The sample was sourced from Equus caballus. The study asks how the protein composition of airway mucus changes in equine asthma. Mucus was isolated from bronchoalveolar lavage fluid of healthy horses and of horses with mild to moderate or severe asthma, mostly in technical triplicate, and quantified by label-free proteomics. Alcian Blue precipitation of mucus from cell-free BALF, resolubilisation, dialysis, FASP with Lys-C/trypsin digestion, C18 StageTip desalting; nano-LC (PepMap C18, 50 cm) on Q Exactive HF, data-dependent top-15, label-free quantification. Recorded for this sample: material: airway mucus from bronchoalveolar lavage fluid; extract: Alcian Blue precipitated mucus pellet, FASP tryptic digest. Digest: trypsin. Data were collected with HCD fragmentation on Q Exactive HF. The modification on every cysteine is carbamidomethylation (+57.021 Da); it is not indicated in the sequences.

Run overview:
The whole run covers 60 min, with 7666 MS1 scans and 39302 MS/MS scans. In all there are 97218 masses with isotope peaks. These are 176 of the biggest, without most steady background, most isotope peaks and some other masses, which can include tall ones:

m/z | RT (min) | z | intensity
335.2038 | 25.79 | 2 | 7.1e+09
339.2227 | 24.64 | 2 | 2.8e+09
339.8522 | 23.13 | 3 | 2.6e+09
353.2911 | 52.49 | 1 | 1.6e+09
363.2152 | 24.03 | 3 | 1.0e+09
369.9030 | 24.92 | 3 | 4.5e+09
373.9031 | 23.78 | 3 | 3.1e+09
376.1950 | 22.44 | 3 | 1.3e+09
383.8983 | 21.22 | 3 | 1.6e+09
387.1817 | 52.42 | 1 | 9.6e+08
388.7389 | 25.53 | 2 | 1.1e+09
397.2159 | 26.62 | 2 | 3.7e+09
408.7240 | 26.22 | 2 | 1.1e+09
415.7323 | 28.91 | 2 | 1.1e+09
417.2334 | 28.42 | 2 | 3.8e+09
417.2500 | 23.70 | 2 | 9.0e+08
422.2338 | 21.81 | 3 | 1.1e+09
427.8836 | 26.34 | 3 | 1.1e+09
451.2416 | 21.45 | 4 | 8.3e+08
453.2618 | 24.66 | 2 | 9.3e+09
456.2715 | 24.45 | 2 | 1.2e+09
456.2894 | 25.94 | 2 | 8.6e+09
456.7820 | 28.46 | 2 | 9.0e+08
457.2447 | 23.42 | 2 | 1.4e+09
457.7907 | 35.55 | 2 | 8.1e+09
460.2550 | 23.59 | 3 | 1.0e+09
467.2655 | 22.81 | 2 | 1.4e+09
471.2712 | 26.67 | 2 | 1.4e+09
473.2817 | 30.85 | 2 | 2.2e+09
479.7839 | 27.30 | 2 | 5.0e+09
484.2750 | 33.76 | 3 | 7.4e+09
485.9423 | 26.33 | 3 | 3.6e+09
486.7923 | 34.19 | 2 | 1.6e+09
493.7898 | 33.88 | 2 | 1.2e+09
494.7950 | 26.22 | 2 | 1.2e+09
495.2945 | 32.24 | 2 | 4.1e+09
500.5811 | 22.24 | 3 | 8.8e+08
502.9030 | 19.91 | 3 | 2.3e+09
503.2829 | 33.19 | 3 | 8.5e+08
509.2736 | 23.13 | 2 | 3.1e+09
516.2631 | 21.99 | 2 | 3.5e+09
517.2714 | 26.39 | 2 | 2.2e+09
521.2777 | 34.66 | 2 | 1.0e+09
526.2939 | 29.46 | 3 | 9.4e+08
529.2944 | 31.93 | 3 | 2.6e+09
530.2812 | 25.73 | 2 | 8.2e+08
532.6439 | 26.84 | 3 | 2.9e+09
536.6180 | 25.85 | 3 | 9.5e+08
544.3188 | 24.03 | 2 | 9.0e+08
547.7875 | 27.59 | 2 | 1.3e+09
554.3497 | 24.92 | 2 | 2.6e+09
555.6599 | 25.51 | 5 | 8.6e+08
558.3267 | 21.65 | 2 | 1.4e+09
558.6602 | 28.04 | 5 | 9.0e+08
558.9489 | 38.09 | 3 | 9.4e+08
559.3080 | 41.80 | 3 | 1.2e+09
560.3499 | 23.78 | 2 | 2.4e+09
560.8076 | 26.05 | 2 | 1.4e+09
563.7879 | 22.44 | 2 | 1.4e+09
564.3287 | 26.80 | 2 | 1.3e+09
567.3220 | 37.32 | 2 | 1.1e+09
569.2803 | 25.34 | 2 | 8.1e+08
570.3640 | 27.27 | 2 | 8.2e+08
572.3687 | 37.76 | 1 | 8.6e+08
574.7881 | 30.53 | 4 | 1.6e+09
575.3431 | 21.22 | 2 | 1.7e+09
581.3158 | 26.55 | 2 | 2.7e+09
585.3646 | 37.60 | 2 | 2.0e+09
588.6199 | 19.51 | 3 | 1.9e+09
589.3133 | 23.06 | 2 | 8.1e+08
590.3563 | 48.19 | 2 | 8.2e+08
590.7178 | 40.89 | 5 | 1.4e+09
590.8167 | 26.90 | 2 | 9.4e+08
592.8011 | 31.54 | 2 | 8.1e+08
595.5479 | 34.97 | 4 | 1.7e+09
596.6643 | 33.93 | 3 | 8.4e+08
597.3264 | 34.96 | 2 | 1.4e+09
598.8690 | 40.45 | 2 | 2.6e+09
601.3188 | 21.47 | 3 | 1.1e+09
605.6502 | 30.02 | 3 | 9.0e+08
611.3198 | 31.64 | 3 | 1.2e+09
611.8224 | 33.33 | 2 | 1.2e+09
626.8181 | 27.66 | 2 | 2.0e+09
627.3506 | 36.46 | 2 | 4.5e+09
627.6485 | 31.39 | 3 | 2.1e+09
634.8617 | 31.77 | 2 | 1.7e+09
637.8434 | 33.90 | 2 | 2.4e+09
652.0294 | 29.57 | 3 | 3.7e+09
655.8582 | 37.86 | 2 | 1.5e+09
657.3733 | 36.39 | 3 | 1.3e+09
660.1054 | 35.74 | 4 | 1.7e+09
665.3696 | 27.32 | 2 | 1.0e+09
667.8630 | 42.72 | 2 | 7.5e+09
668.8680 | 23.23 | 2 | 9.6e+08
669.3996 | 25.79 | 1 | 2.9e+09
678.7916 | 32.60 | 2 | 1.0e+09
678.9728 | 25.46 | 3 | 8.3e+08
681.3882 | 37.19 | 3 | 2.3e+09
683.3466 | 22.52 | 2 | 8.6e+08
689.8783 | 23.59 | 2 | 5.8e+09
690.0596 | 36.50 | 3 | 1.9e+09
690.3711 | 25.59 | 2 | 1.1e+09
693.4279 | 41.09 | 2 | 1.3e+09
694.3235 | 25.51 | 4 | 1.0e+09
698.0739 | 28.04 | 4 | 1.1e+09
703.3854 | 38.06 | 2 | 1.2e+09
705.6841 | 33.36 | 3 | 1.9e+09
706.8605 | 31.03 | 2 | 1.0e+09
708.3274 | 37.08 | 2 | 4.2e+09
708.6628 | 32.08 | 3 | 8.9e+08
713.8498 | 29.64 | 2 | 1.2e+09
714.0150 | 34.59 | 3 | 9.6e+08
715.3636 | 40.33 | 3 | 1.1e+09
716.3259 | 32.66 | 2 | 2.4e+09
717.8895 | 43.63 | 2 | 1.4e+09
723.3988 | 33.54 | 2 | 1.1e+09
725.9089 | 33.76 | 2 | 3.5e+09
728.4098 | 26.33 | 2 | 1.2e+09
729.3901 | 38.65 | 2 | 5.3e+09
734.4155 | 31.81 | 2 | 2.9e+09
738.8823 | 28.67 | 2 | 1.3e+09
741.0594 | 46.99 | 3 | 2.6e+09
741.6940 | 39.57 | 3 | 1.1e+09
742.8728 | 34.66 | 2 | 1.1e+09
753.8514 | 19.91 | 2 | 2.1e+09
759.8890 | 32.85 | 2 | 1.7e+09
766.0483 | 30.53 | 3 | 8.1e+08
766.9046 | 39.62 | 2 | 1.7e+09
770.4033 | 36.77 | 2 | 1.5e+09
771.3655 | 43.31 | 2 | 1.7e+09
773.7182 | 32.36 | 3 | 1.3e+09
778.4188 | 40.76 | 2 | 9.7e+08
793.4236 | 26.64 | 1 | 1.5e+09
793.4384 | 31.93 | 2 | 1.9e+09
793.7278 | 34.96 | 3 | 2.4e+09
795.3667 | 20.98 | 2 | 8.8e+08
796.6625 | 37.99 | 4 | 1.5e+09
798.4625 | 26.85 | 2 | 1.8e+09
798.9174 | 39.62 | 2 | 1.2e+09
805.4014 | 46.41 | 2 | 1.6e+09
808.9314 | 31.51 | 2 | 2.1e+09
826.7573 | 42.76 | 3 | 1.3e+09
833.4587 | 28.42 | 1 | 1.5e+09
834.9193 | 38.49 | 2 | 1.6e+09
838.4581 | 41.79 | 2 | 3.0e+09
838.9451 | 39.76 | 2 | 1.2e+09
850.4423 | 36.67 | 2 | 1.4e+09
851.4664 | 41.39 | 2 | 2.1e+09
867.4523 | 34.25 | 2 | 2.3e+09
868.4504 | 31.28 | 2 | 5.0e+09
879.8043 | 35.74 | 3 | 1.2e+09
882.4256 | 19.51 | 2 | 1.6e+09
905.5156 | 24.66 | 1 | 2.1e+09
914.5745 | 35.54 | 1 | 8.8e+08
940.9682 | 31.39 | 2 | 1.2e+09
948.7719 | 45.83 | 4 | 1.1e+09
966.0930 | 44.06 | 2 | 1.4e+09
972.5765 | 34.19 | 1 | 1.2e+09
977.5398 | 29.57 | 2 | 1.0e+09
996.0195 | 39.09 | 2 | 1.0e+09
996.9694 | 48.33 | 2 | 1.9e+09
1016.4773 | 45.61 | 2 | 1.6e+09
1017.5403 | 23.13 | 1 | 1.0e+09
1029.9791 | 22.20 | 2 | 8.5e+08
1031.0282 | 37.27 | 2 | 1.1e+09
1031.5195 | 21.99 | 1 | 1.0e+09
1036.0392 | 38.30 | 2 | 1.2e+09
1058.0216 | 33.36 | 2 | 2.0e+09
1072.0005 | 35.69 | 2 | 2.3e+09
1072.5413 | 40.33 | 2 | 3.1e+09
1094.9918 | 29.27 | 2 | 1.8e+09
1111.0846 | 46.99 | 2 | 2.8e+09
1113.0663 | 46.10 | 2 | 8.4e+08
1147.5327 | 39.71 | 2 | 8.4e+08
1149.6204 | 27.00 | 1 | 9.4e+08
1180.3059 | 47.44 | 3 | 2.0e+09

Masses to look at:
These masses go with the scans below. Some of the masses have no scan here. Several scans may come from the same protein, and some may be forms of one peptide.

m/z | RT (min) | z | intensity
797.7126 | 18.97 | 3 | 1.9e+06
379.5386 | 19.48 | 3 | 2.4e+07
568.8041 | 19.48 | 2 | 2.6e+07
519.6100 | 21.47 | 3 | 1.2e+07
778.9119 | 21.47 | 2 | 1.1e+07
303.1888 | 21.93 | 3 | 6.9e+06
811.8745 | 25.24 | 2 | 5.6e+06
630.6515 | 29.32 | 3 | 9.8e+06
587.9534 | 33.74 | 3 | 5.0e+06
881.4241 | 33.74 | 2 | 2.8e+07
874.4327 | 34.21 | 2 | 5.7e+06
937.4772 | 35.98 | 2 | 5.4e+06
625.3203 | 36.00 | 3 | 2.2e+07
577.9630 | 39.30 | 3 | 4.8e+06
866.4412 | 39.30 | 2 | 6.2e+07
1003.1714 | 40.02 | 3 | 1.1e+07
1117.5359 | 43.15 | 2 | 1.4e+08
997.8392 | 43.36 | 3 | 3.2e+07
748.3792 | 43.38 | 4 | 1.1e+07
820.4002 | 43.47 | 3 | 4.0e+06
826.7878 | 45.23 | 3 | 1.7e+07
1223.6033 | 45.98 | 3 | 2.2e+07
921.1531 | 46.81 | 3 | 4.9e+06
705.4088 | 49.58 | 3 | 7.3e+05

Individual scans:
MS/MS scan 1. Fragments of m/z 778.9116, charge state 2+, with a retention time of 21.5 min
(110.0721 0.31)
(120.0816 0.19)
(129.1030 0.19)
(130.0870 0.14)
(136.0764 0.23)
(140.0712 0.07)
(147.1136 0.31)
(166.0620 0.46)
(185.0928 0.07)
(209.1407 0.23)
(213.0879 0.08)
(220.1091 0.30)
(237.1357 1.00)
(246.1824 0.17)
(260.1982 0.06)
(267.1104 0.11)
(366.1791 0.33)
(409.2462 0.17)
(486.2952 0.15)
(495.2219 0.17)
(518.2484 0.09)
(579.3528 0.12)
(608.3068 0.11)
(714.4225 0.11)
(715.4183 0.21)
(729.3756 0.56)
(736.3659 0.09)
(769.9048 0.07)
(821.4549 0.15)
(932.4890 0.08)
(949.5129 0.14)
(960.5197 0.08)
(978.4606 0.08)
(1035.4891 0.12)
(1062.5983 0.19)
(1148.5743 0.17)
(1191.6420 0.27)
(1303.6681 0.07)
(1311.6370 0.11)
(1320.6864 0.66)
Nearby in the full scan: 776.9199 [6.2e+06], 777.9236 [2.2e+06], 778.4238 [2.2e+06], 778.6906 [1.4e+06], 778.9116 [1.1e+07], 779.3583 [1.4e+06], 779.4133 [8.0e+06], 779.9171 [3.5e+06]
Ions assigned: y1 +K 147.1136, y2 +V 246.1824, y3 +Y 409.2462, y5 +GL 579.3528, y7 +NQ 821.4549, y8 +Q 949.5129, y9 +L 1062.5983, y10 +E 1191.6420, y11 +E 1320.6864, y12²⁺ +H 729.3756, b2 +VH 237.1357, b3 +E 366.1791, b4 +E 495.2219, b5 +L 608.3068, b6 +Q 736.3659, b8 +NQ 978.4606, b9 +G 1035.4891, b9²⁺ 518.2484, b10 +L 1148.5743, b11 +Y 1311.6370, y1-H2O 129.1030, y1-NH3 130.0870, y8-NH3 932.4890, y11-NH3 1303.6681, a2 209.1407, precursor-H2O²⁺ 769.9048, HE internal 267.1104, immonium H 110.0721, immonium Y 136.0764
Peptide: VHEELQNQGLYVK
Confidence: confident, 99%
Protein: Neutral alpha-glucosidase AB (GANAB, F7C4H8)

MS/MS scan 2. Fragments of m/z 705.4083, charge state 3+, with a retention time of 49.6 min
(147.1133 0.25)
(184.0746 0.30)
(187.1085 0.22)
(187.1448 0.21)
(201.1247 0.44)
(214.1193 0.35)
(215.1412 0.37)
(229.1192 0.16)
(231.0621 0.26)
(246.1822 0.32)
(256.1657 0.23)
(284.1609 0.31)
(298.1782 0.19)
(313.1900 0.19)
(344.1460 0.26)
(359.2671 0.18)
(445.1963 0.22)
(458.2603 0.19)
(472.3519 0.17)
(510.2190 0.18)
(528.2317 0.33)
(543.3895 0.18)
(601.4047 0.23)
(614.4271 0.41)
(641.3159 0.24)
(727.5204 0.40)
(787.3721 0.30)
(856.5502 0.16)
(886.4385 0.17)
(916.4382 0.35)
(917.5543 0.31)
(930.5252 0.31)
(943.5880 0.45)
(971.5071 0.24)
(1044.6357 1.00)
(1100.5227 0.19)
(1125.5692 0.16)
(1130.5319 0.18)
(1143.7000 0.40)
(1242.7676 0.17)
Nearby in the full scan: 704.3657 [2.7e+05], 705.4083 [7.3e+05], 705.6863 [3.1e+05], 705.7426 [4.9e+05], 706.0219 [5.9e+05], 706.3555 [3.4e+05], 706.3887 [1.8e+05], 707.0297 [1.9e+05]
Ions assigned: y1 +K 147.1133, y2 +V 246.1822, y3 +L 359.2671, y4 +L 472.3519, y5 +A 543.3895, y6 +A 614.4271, y8 +EI 856.5502, y9 +S 943.5880, y10 +T 1044.6357, y11 +V 1143.7000, y12 +V 1242.7676, b2 +DD 231.0621, b3 +I 344.1460, b4 +T 445.1963, b9 971.5071, b5-H2O 528.2317, b6-H2O 641.3159, IT-CO internal 187.1448, VT internal 201.1247, VN internal 214.1193, IT internal 215.1412, DI internal 229.1192, IAA internal 256.1657, VNV internal 313.1900
Peptide: DDITTIVNVVTSEIAALLVK
Confidence: confident, 99%
Protein: Dedicator of cytokinesis 8 (DOCK8, A0A3Q2KRH1)

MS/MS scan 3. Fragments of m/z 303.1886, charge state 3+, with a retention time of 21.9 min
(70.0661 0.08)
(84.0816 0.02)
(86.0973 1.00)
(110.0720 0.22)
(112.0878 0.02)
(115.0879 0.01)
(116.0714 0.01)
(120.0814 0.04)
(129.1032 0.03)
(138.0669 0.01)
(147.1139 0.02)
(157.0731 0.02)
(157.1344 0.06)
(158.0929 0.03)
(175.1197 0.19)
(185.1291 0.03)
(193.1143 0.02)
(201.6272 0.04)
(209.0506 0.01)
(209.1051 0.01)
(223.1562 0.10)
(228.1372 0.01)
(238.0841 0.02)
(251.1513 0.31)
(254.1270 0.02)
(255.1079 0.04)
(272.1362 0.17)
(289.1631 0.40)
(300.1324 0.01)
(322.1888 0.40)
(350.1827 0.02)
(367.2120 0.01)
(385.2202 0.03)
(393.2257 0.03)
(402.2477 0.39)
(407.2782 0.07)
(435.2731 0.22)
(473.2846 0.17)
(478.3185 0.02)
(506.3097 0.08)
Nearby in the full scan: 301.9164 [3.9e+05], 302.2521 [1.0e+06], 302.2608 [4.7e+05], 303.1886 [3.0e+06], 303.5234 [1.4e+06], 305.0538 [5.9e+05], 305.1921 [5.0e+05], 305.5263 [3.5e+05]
Ions assigned: none made
Peptide: no peptide assigned

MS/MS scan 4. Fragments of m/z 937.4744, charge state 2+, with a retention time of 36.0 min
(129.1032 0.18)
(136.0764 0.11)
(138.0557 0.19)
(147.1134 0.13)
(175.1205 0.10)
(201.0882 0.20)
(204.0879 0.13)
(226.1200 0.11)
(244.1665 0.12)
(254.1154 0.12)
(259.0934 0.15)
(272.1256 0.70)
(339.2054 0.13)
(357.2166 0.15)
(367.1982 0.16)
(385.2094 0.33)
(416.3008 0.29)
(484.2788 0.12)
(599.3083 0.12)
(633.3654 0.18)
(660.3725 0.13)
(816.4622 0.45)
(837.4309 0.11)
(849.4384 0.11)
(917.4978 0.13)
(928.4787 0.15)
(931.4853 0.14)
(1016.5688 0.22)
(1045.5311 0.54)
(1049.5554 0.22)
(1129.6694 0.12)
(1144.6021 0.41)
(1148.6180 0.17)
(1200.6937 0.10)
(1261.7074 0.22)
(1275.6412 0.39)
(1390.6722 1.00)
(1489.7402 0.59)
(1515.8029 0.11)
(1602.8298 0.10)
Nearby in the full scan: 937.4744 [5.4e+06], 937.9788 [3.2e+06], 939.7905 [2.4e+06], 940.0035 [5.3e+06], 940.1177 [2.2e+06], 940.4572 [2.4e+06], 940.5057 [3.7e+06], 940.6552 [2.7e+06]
Ions assigned: y1 +K 147.1134, y3 +LR 416.3008, y5 +ED 660.3725, y7 +GV 816.4622, y8 +D 931.4853, y9 +N 1045.5311, y10 +V 1144.6021, y11 +M 1275.6412, y12 +D 1390.6722, y13 +V 1489.7402, y14 +L 1602.8298, y15²⁺ +A 837.4309, b2 +EA 201.0882, b3 +A 272.1256, b4 +L 385.2094, b5 +V 484.2788, b6 +D 599.3083, y1-H2O 129.1032, b3-H2O 254.1154, b4-H2O 367.1982, a4 357.2166, precursor-H2O²⁺ 928.4787
Peptide: EAALVDMVNDGVEDLRK
Confidence: confident, 99%
Protein: a variant or close relative of Glutathione S-transferase (LOC100053249, F6VSN2)

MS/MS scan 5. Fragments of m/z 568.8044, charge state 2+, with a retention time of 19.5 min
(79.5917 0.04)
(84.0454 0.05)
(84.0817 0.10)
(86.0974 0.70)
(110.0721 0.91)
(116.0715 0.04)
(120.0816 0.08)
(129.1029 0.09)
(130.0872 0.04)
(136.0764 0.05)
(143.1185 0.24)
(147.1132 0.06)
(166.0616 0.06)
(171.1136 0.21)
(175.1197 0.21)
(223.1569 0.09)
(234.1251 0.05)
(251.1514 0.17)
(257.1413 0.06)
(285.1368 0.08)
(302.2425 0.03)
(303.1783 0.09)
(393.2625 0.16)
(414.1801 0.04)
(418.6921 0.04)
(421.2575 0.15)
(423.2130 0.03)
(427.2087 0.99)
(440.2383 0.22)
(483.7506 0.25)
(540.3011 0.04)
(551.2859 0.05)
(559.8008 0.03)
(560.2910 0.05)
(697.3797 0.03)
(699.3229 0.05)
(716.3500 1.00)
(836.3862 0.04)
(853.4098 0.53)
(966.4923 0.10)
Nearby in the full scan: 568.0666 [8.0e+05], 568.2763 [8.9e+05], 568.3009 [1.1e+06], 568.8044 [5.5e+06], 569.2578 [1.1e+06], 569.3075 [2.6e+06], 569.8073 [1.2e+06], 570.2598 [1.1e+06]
Ions assigned: y1 +R 175.1197, y2 +Q 303.1783, y3 +H 440.2383, y5 +FE 716.3500, y6 +H 853.4098, y6²⁺ 427.2087, y7 +L 966.4923, y7²⁺ 483.7506, b2 +GL 171.1136, b4 +LH 421.2575, y3-NH3 423.2130, y5-NH3 699.3229, y6-NH3 836.3862, y6-NH3²⁺ 418.6921, a2 143.1185, a4 393.2625, precursor-H2O²⁺ 559.8008, precursor-NH3²⁺ 560.2910, LH-CO internal 223.1569, LH internal 251.1514, HF-CO internal 257.1413, HF internal 285.1368, HFE internal 414.1801, immonium E-H2O 84.0454, immonium L/I 86.0974, immonium H 110.0721, immonium F 120.0816
Peptide: GLLHFEHQR
Confidence: confident, 99%
Protein: Neutral alpha-glucosidase AB (GANAB, F7C4H8)

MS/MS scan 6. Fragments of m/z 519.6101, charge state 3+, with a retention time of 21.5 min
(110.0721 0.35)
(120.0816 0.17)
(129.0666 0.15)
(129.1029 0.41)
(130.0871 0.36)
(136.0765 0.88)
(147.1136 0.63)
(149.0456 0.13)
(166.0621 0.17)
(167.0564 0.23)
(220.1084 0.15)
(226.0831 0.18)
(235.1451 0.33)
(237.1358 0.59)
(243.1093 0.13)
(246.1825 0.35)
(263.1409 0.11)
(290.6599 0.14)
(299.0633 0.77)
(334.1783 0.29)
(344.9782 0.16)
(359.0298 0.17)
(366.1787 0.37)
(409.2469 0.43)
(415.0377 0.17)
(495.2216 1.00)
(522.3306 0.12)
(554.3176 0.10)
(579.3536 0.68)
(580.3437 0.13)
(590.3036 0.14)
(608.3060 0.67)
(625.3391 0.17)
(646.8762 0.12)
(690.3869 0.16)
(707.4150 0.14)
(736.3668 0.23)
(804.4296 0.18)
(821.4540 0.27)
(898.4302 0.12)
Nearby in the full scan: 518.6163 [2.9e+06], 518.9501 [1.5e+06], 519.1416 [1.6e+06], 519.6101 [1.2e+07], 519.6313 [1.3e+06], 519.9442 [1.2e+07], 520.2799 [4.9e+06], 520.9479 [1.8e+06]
Same neutral mass as scan 1, at another charge and at about the same time. The peaks in common include scan 1's b4, b5, b6, y1, y2, y3, y5 and y7.
Ions assigned: y1 +K 147.1136, y2 +V 246.1825, y3 +Y 409.2469, y4 +L 522.3306, y5 +G 579.3536, y6 +Q 707.4150, y7 +N 821.4540, b2 +VH 237.1358, b3 +E 366.1787, b4 +E 495.2216, b5 +L 608.3060, b6 +Q 736.3668, y1-H2O 129.1029, y1-NH3 130.0871, y6-NH3 690.3869, y7-NH3 804.4296, YV-CO internal 235.1451, QN internal 243.1093, YV internal 263.1409, GLY internal 334.1783, immonium H 110.0721, immonium Y 136.0765
Peptide: VHEELQNQGLYVK
Confidence: confident, 99%
Protein: Neutral alpha-glucosidase AB (GANAB, F7C4H8)

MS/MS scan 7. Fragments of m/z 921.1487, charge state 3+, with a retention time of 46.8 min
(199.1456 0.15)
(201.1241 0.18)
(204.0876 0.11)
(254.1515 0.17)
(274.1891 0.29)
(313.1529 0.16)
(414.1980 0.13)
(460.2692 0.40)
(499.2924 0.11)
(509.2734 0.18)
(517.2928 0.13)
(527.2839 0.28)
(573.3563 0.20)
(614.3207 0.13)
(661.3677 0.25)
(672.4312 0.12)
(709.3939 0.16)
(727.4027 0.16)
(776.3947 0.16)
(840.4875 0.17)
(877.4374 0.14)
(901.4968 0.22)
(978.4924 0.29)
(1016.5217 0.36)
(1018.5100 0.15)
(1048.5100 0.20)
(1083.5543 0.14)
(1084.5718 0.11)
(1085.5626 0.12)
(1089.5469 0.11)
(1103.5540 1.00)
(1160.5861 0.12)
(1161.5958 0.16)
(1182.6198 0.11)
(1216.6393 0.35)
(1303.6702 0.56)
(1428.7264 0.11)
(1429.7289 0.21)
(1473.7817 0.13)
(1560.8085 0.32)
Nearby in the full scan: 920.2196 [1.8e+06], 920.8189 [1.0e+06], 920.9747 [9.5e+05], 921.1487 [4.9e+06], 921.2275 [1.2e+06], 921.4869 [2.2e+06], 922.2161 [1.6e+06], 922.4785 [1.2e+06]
Ions assigned: y10 1018.5100, y11 +A 1089.5469, y12 +A 1160.5861, b20²⁺ 1085.5626, y12 iso1 1161.5958
Peptide: QQHFLTGLLFTELAAALDAEGEGISK selected as M+2
Confidence: possible, 50%
Other candidates: QQ[Deamidated]HFLTGLLFTELAAALDAEGEGISK selected as M+1 (unlikely, 10%)
Protein: Dedicator of cytokinesis 8 (DOCK8, A0A3Q2KRH1), if the peptide is right

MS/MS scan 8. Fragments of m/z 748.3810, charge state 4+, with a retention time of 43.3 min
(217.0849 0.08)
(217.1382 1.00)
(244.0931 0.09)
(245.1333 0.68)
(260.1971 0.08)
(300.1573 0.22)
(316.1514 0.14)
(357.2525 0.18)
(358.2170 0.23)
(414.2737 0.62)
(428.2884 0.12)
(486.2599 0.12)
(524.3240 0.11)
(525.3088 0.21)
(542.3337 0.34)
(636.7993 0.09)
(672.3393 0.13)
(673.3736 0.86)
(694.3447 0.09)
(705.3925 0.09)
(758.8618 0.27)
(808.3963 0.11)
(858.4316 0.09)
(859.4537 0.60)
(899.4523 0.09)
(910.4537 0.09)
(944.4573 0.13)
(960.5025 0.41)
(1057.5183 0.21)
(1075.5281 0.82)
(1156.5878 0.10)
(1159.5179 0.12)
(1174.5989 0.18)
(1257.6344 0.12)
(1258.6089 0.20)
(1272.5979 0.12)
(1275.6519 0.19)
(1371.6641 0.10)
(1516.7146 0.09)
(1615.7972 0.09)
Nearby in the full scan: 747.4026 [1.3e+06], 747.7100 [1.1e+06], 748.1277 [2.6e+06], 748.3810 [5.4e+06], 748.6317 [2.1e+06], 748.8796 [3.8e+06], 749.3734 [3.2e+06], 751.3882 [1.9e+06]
Ions assigned: y2 +LK 260.1971, y3 +P 357.2525, y4 +G 414.2737, y5 +Q 542.3337, y6 +M 673.3736, y7 +W 859.4537, y8 +T 960.5025, y9 +D 1075.5281, y10 +V 1174.5989, y11 +T 1275.6519, b2 +ML 245.1333, b3 +L 358.2170, b6 +ADQ 672.3393, b9 +GQS 944.4573, b12²⁺ +WKE 694.3447, b13 +E 1516.7146, b13²⁺ 758.8618, b14 +V 1615.7972, b14²⁺ 808.3963, y5-NH3 525.3088, y9-H2O 1057.5183, y10-H2O 1156.5878, y11-H2O 1257.6344, y22-NH3²⁺ 1272.5979, b16-H2O²⁺ 899.4523, a2 217.1382, DT internal 217.0849, DQ internal 244.0931, LAD internal 300.1573, TVD internal 316.1514, KEEV internal 486.2599
Peptide: MLLADQGQSWKEEVVTVDTWMQGPLK selected as M+1
Confidence: confident, 99%
Protein: Glutathione S-transferase (LOC100053249, F6VSN2)

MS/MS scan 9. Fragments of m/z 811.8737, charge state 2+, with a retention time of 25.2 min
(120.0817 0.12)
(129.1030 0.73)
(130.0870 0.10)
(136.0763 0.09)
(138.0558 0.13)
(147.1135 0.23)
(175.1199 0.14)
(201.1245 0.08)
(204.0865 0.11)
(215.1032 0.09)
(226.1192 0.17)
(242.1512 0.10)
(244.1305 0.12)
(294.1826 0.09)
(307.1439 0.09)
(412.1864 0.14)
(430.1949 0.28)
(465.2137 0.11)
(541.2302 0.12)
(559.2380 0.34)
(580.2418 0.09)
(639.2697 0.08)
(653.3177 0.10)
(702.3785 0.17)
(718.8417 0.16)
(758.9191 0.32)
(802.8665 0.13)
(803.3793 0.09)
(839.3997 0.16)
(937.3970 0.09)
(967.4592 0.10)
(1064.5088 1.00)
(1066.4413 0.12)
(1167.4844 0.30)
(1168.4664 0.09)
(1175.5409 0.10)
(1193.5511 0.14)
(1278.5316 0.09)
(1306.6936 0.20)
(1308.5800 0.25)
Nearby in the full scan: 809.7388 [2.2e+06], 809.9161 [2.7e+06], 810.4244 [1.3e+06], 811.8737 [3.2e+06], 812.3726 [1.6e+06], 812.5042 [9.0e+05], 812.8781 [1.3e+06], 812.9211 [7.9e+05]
Ions assigned: y1 +K 147.1135, y2 +F 294.1826, y5 +EET 653.3177, y6 +W 839.3997, y8 +GA 967.4592, y9 +P 1064.5088, y10 +E 1193.5511, y11 +D 1308.5800, y12²⁺ +K 718.8417, b4 430.1949, b5 +E 559.2380, y1-H2O 129.1030, y1-NH3 130.0870, y10-H2O 1175.5409, b4-H2O 412.1864, b5-H2O 541.2302, b6-NH3 639.2697, precursor-H2O²⁺ 802.8665, PGA internal 226.1192, DK internal 244.1305, immonium F 120.0817
Peptide: ADKDEPGAWEETFK
Confidence: confident, 99%
Protein: Neutral alpha-glucosidase AB (GANAB, F7C4H8)

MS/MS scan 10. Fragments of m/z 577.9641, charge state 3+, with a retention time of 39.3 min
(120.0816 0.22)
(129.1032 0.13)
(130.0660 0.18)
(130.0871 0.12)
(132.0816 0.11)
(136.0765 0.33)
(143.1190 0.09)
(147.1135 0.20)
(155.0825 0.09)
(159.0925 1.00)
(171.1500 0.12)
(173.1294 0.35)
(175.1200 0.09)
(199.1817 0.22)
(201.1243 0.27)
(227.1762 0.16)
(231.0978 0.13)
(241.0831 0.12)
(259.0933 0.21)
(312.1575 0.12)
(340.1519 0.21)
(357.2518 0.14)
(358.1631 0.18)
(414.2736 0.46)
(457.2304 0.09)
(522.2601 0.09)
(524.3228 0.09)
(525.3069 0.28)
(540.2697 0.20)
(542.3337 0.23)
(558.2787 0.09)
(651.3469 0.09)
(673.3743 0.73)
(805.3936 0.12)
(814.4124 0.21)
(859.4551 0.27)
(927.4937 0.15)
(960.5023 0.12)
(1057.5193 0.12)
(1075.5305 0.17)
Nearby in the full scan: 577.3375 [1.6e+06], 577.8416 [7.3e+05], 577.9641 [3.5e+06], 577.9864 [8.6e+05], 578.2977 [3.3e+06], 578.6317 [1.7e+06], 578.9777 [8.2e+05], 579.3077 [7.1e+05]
Ions assigned: y1 +K 147.1135, y3 +PL 357.2518, y4 +G 414.2736, y5 +Q 542.3337, y6 +M 673.3743, y7 +W 859.4551, y8 +T 960.5023, y9 +D 1075.5305, b2 +EE 259.0933, b3 +V 358.1631, b4 +V 457.2304, b5 +T 558.2787, y1-H2O 129.1032, y1-NH3 130.0871, y5-NH3 525.3069, y9-H2O 1057.5193, b2-H2O 241.0831, b3-H2O 340.1519, b5-H2O 540.2697, a2 231.0978, GP internal 155.0825, VT-CO internal 173.1294, VT internal 201.1243, immonium W 159.0925
Peptide: EEVVTVDTWMQGPLK
Confidence: confident, 99%
Protein: Glutathione S-transferase (LOC100053249, F6VSN2)

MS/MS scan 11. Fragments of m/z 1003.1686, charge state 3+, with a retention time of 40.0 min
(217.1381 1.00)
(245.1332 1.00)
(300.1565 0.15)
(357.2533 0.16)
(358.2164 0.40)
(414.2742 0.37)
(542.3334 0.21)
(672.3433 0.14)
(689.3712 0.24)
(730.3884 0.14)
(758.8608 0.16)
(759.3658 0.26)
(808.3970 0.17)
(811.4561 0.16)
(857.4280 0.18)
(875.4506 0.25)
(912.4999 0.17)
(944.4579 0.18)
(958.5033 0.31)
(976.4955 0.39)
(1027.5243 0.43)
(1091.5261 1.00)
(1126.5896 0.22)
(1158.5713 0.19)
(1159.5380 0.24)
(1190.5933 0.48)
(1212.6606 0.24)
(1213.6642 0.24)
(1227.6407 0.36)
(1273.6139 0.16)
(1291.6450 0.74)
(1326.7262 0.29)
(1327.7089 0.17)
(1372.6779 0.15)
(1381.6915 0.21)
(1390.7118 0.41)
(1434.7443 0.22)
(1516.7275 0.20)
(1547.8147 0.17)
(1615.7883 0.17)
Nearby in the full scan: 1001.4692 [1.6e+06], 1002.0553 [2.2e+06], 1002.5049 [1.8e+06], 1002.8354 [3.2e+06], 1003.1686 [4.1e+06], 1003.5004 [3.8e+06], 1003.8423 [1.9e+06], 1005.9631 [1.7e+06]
Ions assigned: y3 +PLK 357.2533, y4 +G 414.2742, y5 +Q 542.3334, y6 +M[Oxidation] 689.3712, y7 +W 875.4506, y8 +T 976.4955, y9 +D 1091.5261, y10 +V 1190.5933, y11 +T 1291.6450, y12 +V 1390.7118, b2 +ML 245.1332, b3 +L 358.2164, b6 +ADQ 672.3433, b8 +GQ 857.4280, b9 +S 944.4579, b13 1516.7275, b13²⁺ 758.8608, b14 +V 1615.7883, b14²⁺ 808.3970, y7-CH4SO 811.4561, y8-CH4SO 912.4999, y9-CH4SO 1027.5243, y10-CH4SO 1126.5896, y11-CH4SO 1227.6407, y20-H2O²⁺ 1158.5713, a2 217.1381, LAD internal 300.1565, b13²⁺ iso1 759.3658
Peptide: MLLADQGQSWKEEVVTVDTWM[Oxidation]QGPLK selected as M+2
Confidence: confident, 99%
Protein: Glutathione S-transferase (LOC100053249, F6VSN2)

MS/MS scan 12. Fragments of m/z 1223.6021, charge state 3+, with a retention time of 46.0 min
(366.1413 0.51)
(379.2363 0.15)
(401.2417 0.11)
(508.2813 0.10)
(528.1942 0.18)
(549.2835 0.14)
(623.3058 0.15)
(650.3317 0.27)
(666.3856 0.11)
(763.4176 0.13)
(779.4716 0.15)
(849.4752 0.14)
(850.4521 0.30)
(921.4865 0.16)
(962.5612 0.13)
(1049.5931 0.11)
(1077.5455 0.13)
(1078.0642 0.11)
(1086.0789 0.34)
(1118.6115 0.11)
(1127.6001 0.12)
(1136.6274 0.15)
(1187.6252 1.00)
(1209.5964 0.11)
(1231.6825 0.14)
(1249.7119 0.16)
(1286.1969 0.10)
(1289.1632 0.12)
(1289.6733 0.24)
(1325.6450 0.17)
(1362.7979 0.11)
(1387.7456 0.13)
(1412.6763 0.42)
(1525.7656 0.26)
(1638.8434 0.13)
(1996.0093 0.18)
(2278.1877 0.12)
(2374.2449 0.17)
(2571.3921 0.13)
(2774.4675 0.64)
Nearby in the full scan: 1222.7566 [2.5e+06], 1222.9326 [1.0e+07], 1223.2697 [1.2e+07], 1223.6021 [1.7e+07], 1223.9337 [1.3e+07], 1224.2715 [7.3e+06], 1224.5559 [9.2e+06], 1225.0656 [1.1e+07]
Ions assigned: none made
Peptide: unidentified

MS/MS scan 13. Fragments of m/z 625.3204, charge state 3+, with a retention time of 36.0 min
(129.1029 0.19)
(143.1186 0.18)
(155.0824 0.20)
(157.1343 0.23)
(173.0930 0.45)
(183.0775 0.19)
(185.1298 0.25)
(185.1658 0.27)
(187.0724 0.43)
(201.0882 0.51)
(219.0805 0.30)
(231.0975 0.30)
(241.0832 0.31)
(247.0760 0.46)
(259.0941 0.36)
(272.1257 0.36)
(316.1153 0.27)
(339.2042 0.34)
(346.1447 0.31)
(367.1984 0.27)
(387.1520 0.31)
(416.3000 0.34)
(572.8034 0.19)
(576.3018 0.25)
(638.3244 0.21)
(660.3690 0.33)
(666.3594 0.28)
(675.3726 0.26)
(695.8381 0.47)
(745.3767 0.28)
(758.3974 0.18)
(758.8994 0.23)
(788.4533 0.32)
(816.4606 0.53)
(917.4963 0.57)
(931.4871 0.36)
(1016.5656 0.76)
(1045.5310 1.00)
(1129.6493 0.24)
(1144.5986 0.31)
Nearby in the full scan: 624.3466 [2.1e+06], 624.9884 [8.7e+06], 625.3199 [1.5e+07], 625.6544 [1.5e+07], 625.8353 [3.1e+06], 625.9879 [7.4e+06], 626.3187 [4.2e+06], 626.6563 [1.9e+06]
Same neutral mass as scan 4, at another charge and at about the same time. Shared peaks include that scan's b2, b3, y3, y5, y7, y8, y9 and y10.
Ions assigned: y3 +LRK 416.3000, y5 +ED 660.3690, y7 +GV 816.4606, y8 +D 931.4871, y9 +N 1045.5310, y10 +V 1144.5986, y10²⁺ 572.8034, y11²⁺ +M 638.3244, y12²⁺ +D 695.8381, y13²⁺ +V 745.3767, b2 +EA 201.0882, b3 +A 272.1257, y1-H2O 129.1029, b2-H2O 183.0775, b4-H2O 367.1984, a2 173.0930, AL-CO internal 157.1343, AL internal 185.1298, DM-CO internal 219.0805, DM internal 247.0760, VDM internal 346.1447
Peptide: EAALVDMVNDGVEDLRK
Confidence: confident, 99%
Protein: a variant or close relative of Glutathione S-transferase (LOC100053249, F6VSN2)

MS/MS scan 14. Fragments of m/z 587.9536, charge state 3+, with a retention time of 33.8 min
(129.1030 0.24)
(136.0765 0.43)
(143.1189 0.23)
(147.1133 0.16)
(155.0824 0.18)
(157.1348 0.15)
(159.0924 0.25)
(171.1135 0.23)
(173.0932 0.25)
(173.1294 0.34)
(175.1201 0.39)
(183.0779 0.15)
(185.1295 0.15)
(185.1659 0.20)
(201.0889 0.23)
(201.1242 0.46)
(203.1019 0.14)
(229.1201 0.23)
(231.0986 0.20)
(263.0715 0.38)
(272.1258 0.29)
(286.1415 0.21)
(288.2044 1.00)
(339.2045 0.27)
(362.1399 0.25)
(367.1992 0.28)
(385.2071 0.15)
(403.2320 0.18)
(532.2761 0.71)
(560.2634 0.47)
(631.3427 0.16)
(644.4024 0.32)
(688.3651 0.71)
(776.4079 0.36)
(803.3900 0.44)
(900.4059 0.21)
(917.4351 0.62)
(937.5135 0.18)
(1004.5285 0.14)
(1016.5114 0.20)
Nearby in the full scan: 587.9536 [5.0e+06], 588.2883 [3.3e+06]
Compared with scan 4, this peptide measures about 112.10 Da lighter. The peaks in common include that scan's b2, b3 and b4.
Ions assigned: y1 +R 175.1201, y2 +L 288.2044, y3 +D 403.2320, y4 +E 532.2761, y5 +V 631.3427, y6 +G 688.3651, y7 +D 803.3900, y8 +N 917.4351, y9 +V 1016.5114, b2 +EA 201.0889, b3 +A 272.1258, b4 +L 385.2071, y8-NH3 900.4059, b2-H2O 183.0779, b4-H2O 367.1992, a2 173.0932, AL-CO internal 157.1348, AL internal 185.1295, VE-CO internal 201.1242, VE internal 229.1201, DM[Oxidation] internal 263.0715, GVE internal 286.1415, VDM[Oxidation] internal 362.1399
Peptide: EAALVDM[Oxidation]VNDGVEDLR
Confidence: confident, 99%
Protein: Glutathione S-transferase (LOC100053249, F6VSN2)

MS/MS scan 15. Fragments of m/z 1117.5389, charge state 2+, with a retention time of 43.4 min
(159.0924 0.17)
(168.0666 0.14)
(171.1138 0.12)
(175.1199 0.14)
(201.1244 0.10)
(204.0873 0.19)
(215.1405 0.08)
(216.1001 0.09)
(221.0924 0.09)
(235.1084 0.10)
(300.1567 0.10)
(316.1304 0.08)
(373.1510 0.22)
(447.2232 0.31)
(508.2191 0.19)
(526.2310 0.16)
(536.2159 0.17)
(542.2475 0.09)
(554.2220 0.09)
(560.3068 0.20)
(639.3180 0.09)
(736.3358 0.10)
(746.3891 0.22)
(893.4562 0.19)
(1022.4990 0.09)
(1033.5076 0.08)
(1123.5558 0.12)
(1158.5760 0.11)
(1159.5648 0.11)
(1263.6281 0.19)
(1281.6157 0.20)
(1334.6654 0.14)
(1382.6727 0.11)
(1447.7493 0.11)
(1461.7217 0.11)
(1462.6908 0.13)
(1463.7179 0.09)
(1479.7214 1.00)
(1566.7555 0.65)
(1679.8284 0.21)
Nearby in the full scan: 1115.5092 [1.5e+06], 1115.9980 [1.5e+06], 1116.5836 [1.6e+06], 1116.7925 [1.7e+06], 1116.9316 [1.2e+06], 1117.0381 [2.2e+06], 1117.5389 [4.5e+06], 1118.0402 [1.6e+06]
Ions assigned: none made
Peptide: no reliable match
Part of the spectrum fits: EGFGYLSPTGTTEFWLGNEK [z=2] - y4 447.2232, b5 554.2220, y5 560.3068, y7 893.4562, y8 1022.4990, y11 1281.6157, y15 1679.8284

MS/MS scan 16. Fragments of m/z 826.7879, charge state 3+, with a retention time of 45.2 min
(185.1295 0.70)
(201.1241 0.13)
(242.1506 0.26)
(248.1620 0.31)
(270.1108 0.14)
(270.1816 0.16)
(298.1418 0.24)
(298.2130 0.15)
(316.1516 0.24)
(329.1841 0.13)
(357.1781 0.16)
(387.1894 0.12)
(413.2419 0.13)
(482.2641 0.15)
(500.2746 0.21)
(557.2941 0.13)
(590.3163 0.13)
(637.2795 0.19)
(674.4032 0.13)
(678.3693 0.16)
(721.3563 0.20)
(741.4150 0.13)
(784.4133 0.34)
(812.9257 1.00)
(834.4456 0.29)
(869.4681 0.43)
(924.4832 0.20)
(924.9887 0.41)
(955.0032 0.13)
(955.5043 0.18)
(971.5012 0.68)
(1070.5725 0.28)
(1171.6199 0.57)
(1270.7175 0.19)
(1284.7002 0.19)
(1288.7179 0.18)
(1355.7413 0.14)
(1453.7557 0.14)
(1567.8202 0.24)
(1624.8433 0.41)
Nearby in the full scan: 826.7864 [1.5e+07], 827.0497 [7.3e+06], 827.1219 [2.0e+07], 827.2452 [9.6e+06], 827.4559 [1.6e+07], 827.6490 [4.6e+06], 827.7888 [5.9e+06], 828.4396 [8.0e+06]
Ions assigned: y2 +TK 248.1620, y5 +NEV 590.3163, y6 +M 721.3563, y7 +L 834.4456, y8 +H 971.5012, y9 +V 1070.5725, y10 +T 1171.6199, y11 +L 1284.7002, y12 +A 1355.7413, y12²⁺ 678.3693, y14 +PD 1567.8202, y14²⁺ 784.4133, y15 +G 1624.8433, y15²⁺ 812.9257, y16²⁺ +L 869.4681, b2 +AL 185.1295, b3 +L 298.2130, b4 +D 413.2419, b5 +S 500.2746, b7 +LQ 741.4150, y13-NH3 1453.7557, y17-H2O²⁺ 924.4832, y17-NH3²⁺ 924.9887, b5-H2O 482.2641, SL internal 201.1241, LQ internal 242.1506, GPD internal 270.1108, LDS-H2O internal 298.1418, LDS internal 316.1516, SLQ internal 329.1841
Peptide: ALLDSLQLGPDALTVHLMNEVTK
Confidence: confident, 99%
Protein: Neutral alpha-glucosidase AB (GANAB, F7C4H8)

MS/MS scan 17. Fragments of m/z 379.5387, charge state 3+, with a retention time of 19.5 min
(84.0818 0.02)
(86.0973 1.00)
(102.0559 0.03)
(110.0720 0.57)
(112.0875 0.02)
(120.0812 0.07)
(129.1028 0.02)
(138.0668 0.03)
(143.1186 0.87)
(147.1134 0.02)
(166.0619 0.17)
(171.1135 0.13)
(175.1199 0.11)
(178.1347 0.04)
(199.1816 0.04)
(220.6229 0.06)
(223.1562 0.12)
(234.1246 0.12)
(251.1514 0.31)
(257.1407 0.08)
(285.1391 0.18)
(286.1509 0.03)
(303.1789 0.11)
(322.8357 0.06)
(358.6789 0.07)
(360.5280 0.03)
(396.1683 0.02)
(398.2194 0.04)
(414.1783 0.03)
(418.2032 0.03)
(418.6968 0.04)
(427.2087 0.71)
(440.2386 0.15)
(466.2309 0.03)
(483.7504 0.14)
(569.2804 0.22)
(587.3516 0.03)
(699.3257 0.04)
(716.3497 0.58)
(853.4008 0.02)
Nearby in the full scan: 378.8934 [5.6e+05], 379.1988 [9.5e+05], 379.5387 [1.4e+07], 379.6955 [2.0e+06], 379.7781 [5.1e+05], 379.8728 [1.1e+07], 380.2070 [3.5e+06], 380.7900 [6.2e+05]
The same neutral mass as scan 5, in a different charge state and at about the same time. Shared peaks include that scan's b2, y1, y2, y3, y5, y6²⁺ and y7²⁺.
Ions assigned: y1 +R 175.1199, y2 +Q 303.1789, y3 +H 440.2386, y3²⁺ 220.6229, y4 +E 569.2804, y5 +F 716.3497, y5²⁺ 358.6789, y6²⁺ +H 427.2087, y6³⁺ 285.1391, y7²⁺ +L 483.7504, y7³⁺ 322.8357, b2 +GL 171.1135, y2-NH3 286.1509, y5-NH3 699.3257, y6-H2O²⁺ 418.2032, y6-NH3²⁺ 418.6968, a2 143.1186, LH-CO internal 223.1562, LH internal 251.1514, HFE-H2O internal 396.1683, LHF internal 398.2194, HFE internal 414.1783, immonium L/I 86.0973, immonium E 102.0559, immonium H 110.0720, immonium R-NH3 112.0875, immonium F 120.0812
Peptide: GLLHFEHQR
Confidence: confident, 99%
Protein: Neutral alpha-glucosidase AB (GANAB, F7C4H8)

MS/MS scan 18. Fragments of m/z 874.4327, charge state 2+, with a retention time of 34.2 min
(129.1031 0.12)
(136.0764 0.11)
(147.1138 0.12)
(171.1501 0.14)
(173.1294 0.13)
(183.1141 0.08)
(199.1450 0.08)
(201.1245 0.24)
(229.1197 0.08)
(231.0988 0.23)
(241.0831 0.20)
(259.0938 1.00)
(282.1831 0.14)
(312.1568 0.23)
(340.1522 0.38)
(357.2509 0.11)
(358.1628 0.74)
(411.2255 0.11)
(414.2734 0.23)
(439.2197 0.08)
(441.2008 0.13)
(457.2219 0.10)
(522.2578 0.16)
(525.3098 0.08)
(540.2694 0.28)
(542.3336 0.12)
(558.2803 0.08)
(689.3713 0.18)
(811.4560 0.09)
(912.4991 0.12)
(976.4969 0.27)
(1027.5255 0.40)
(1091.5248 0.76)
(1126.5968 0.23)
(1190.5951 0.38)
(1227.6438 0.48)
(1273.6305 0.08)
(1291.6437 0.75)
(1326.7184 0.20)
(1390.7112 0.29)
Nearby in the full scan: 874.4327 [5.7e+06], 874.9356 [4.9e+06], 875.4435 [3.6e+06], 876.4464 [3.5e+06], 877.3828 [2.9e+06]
Against scan 10, this peptide measures about 15.98 Da heavier. Recurring here: scan 10's b2, b3, b5, y1, y3, y4 and y5. Moved by the same mass: scan 10's y6 to 689.3713, y8 to 976.4969, y9 to 1091.5248.
Ions assigned: y1 +K 147.1138, y3 +PL 357.2509, y4 +G 414.2734, y5 +Q 542.3336, y6 +M[Oxidation] 689.3713, y8 +TW 976.4969, y9 +D 1091.5248, y10 +V 1190.5951, y11 +T 1291.6437, y12 +V 1390.7112, b2 +EE 259.0938, b3 +V 358.1628, b5 +VT 558.2803, y1-H2O 129.1031, y5-NH3 525.3098, y7-CH4SO 811.4560, y8-CH4SO 912.4991, y9-CH4SO 1027.5255, y10-CH4SO 1126.5968, y11-CH4SO 1227.6438, y11-H2O 1273.6305, y12-CH4SO 1326.7184, b2-H2O 241.0831, b3-H2O 340.1522, b4-H2O 439.2197, b5-H2O 540.2694, a2 231.0988, VV-CO internal 171.1501, VT-CO internal 173.1294, VT-H2O internal 183.1141, VV internal 199.1450, VT internal 201.1245, EV internal 229.1197
Peptide: EEVVTVDTWM[Oxidation]QGPLK
Confidence: probable, 90%
Protein: Glutathione S-transferase (LOC100053249, F6VSN2)

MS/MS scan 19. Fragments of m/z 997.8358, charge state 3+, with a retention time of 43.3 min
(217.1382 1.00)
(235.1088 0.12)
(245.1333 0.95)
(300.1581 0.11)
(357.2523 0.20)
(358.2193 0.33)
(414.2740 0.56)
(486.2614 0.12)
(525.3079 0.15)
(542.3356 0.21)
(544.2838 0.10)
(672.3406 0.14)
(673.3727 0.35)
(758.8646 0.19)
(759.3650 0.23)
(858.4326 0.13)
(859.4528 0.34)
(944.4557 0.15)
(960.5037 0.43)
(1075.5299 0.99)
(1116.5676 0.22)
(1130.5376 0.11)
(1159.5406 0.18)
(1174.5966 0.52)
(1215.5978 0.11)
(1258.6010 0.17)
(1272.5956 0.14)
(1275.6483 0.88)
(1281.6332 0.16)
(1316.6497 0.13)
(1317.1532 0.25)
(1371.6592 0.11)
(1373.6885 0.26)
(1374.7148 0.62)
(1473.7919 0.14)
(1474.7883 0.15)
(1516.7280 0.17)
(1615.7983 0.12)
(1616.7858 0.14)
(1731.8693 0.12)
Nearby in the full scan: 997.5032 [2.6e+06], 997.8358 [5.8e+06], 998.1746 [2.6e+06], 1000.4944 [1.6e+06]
Ions assigned: y3 +PLK 357.2523, y4 +G 414.2740, y5 +Q 542.3356, y6 +M 673.3727, y7 +W 859.4528, y8 +T 960.5037, y9 +D 1075.5299, y10 +V 1174.5966, y11 +T 1275.6483, y12 +V 1374.7148, y13 +V 1473.7919, y15 +EE 1731.8693, y23²⁺ 1316.6497, b2 +ML 245.1333, b3 +L 358.2193, b5 +AD 544.2838, b6 +Q 672.3406, b9 +GQS 944.4557, b10 +W 1130.5376, b13 +KEE 1516.7280, b13²⁺ 758.8646, b14 +V 1615.7983, y5-NH3 525.3079, b21-H2O²⁺ 1215.5978, a2 217.1382, LAD internal 300.1581, KEEV internal 486.2614, b13²⁺ iso1 759.3650, y23²⁺ iso1 1317.1532, y13 iso1 1474.7883
Peptide: MLLADQGQSWKEEVVTVDTWMQGPLK selected as M+2
Confidence: confident, 98%
Protein: Glutathione S-transferase (LOC100053249, F6VSN2)

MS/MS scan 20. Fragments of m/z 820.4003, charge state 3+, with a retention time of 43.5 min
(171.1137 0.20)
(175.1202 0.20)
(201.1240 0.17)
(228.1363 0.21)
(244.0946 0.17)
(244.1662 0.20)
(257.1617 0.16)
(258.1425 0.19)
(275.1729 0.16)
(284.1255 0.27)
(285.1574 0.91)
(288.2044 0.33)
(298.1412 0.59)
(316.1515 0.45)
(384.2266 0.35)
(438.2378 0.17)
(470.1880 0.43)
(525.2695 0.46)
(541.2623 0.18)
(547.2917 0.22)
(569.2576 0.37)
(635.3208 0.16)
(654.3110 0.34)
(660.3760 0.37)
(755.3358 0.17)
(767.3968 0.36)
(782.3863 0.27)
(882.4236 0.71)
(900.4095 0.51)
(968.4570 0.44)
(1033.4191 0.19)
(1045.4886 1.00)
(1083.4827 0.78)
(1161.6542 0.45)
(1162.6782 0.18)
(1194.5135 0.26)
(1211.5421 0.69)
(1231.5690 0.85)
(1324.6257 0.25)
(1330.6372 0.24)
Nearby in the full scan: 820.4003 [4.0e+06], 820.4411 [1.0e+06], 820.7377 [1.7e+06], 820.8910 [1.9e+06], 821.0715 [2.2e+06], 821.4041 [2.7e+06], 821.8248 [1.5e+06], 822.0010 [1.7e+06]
Ions assigned: y2 +QK 275.1729, y3 +Y 438.2378, y4 +S 525.2695, y5 +E 654.3110, y6 +I 767.3968, y7 +D 882.4236, y8 +Y 1045.4886, y9 +W 1231.5690, y10 +V 1330.6372, y15²⁺ 900.4095, b3 +GVQ 285.1574, b4 +V 384.2266, b5 +Y 547.2917, b6 +L 660.3760, a3 257.1617, VQ internal 228.1363, GEG internal 244.0946, PGE internal 284.1255, PGEGE internal 470.1880, PGEGEV internal 569.2576
Peptide: GVQVYLPGEGEVWYDIESYQK
Confidence: confident, 99%
Protein: Neutral alpha-glucosidase AB (GANAB, F7C4H8)
Looks chimeric with: DSLLQDGEFTMDLR [z=2] - y1 175.1202, y2 288.2044, b3 316.1515, y5 635.3208, y6 782.3863, y8 968.4570, y9 1083.4827, y10 1211.5421, y11 1324.6257

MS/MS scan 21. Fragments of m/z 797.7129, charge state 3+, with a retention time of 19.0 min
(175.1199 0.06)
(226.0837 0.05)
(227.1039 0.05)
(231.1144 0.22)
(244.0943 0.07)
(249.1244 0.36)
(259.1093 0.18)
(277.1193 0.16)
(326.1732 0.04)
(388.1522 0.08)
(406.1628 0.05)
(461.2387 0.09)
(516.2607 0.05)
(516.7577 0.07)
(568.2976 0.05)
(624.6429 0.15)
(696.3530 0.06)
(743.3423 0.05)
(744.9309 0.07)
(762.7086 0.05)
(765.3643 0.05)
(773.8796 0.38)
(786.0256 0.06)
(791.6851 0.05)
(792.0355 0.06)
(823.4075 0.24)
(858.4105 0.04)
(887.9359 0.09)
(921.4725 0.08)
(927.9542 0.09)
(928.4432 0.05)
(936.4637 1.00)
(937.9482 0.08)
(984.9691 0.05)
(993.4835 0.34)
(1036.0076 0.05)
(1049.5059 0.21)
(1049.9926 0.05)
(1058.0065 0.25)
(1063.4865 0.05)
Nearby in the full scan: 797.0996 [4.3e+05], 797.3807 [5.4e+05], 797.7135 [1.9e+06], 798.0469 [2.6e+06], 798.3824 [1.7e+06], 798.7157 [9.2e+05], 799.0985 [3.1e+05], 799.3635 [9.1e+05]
Ions assigned: y1 +R 175.1199, y4 +HQQ 568.2976, y5 +Q 696.3530, y7 +PQ 921.4725, y7²⁺ 461.2387, y12²⁺ 773.8796, y13²⁺ +V 823.4075, y14²⁺ +E 887.9359, y15²⁺ +P 936.4637, y16²⁺ +N 993.4835, y17²⁺ +E 1058.0065, b2 +EF 277.1193, b3 +E 406.1628, y8-NH3²⁺ 516.7577, y12-NH3²⁺ 765.3643, y15-NH3²⁺ 927.9542, y16-NH3²⁺ 984.9691, b2-H2O 259.1093, b3-H2O 388.1522, a2 249.1244, precursor-NH3³⁺ 792.0355, EN-H2O internal 226.0837, PE internal 227.1039, EN internal 244.0943, PEV internal 326.1732
Peptide: EFENPEVPREDQPQQHQQR
Confidence: confident, 99%
Protein: RAD21 cohesin complex component (RAD21, A0A9L0RSR8)

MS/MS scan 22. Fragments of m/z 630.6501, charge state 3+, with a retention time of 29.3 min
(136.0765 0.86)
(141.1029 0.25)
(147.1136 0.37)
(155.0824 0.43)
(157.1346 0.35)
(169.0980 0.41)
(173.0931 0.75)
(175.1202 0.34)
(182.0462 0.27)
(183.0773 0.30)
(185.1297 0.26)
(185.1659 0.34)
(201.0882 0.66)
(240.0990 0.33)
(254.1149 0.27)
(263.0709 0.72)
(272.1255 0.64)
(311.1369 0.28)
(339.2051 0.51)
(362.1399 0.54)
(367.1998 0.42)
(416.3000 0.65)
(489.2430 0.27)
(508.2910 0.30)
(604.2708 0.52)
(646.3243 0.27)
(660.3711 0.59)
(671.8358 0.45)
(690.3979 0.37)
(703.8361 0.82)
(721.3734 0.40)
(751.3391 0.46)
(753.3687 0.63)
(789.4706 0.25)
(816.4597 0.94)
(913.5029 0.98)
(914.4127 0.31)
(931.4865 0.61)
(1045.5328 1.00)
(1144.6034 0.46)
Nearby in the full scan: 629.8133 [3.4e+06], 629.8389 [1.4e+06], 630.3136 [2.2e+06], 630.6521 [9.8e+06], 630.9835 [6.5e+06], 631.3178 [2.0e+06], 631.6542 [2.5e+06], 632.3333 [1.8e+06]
Against scan 13, the neutral mass is about 15.99 Da heavier. Shared peaks include scan 13's b2, b3, y3, y5, y7, y8, y9 and y10. Shifted by that mass, divided by the ion's charge: scan 13's y11²⁺ to 646.3243, y12²⁺ to 703.8361, y13²⁺ to 753.3687.
Ions assigned: y1 +K 147.1136, y3 +LR 416.3000, y5 +ED 660.3711, y7 +GV 816.4597, y8 +D 931.4865, y9 +N 1045.5328, y10 +V 1144.6034, y11²⁺ +M[Oxidation] 646.3243, y12²⁺ +D 703.8361, y13²⁺ +V 753.3687, b2 +EA 201.0882, b3 +A 272.1255, y12-CH4SO²⁺ 671.8358, y13-CH4SO²⁺ 721.3734, b2-H2O 183.0773, b3-H2O 254.1149, b4-H2O 367.1998, a2 173.0931, AL-CO internal 157.1346, AL internal 185.1297, DM[Oxidation] internal 263.0709, VDM[Oxidation] internal 362.1399
Peptide: EAALVDM[Oxidation]VNDGVEDLRK
Confidence: confident, 99%
Protein: a variant or close relative of Glutathione S-transferase (LOC100053249, F6VSN2)

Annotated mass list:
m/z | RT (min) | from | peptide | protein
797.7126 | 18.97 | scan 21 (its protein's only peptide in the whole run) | EFENPEVPREDQPQQHQQR | RAD21 (rests on one peptide)
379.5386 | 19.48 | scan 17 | GLLHFEHQR | GANAB
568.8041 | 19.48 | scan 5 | GLLHFEHQR | GANAB
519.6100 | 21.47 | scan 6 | VHEELQNQGLYVK | GANAB
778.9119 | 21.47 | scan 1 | VHEELQNQGLYVK | GANAB
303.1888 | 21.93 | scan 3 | unlabelled | -
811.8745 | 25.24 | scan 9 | ADKDEPGAWEETFK | GANAB
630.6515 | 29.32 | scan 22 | EAALVDM[Oxidation]VNDGVEDLRK | a variant or close relative of Glutathione S-transferase (F6VSN2)
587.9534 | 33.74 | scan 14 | EAALVDM[Oxidation]VNDGVEDLR | Glutathione S-transferase (F6VSN2)
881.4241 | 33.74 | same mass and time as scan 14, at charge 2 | EAALVDM[Oxidation]VNDGVEDLR | Glutathione S-transferase (F6VSN2)
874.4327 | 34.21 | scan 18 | EEVVTVDTWM[Oxidation]QGPLK | Glutathione S-transferase (F6VSN2)
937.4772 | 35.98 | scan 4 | EAALVDMVNDGVEDLRK | a variant or close relative of Glutathione S-transferase (F6VSN2)
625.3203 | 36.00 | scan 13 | EAALVDMVNDGVEDLRK | a variant or close relative of Glutathione S-transferase (F6VSN2)
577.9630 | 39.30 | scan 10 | EEVVTVDTWMQGPLK | Glutathione S-transferase (F6VSN2)
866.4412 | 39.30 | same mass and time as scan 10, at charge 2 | EEVVTVDTWMQGPLK | Glutathione S-transferase (F6VSN2)
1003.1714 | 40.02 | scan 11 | MLLADQGQSWKEEVVTVDTWM[Oxidation]QGPLK selected as M+2 | Glutathione S-transferase (F6VSN2)
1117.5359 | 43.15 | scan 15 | unlabelled | -
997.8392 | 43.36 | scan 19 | MLLADQGQSWKEEVVTVDTWMQGPLK selected as M+2 | Glutathione S-transferase (F6VSN2)
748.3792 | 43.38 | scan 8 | MLLADQGQSWKEEVVTVDTWMQGPLK selected as M+1 | Glutathione S-transferase (F6VSN2)
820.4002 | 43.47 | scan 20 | GVQVYLPGEGEVWYDIESYQK | GANAB
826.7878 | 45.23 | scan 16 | ALLDSLQLGPDALTVHLMNEVTK | GANAB
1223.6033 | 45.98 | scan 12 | unlabelled | -
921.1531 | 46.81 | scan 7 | QQHFLTGLLFTELAAALDAEGEGISK selected as M+2 (only a guess) | DOCK8, if the peptide is right
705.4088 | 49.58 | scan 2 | DDITTIVNVVTSEIAALLVK | DOCK8

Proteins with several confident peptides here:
- Scans 1, 5, 6, 9, 16, 17 and 20: 5 peptides of Neutral alpha-glucosidase AB (GANAB, F7C4H8). These scans cover residues 62-84, 174-182, 240-253, 501-513 and 786-806 of its 966 residues.
- Scans 4, 8, 10, 11, 13, 14, 18, 19 and 22: 4 peptides of Glutathione S-transferase (LOC100053249, F6VSN2) or of its close relatives.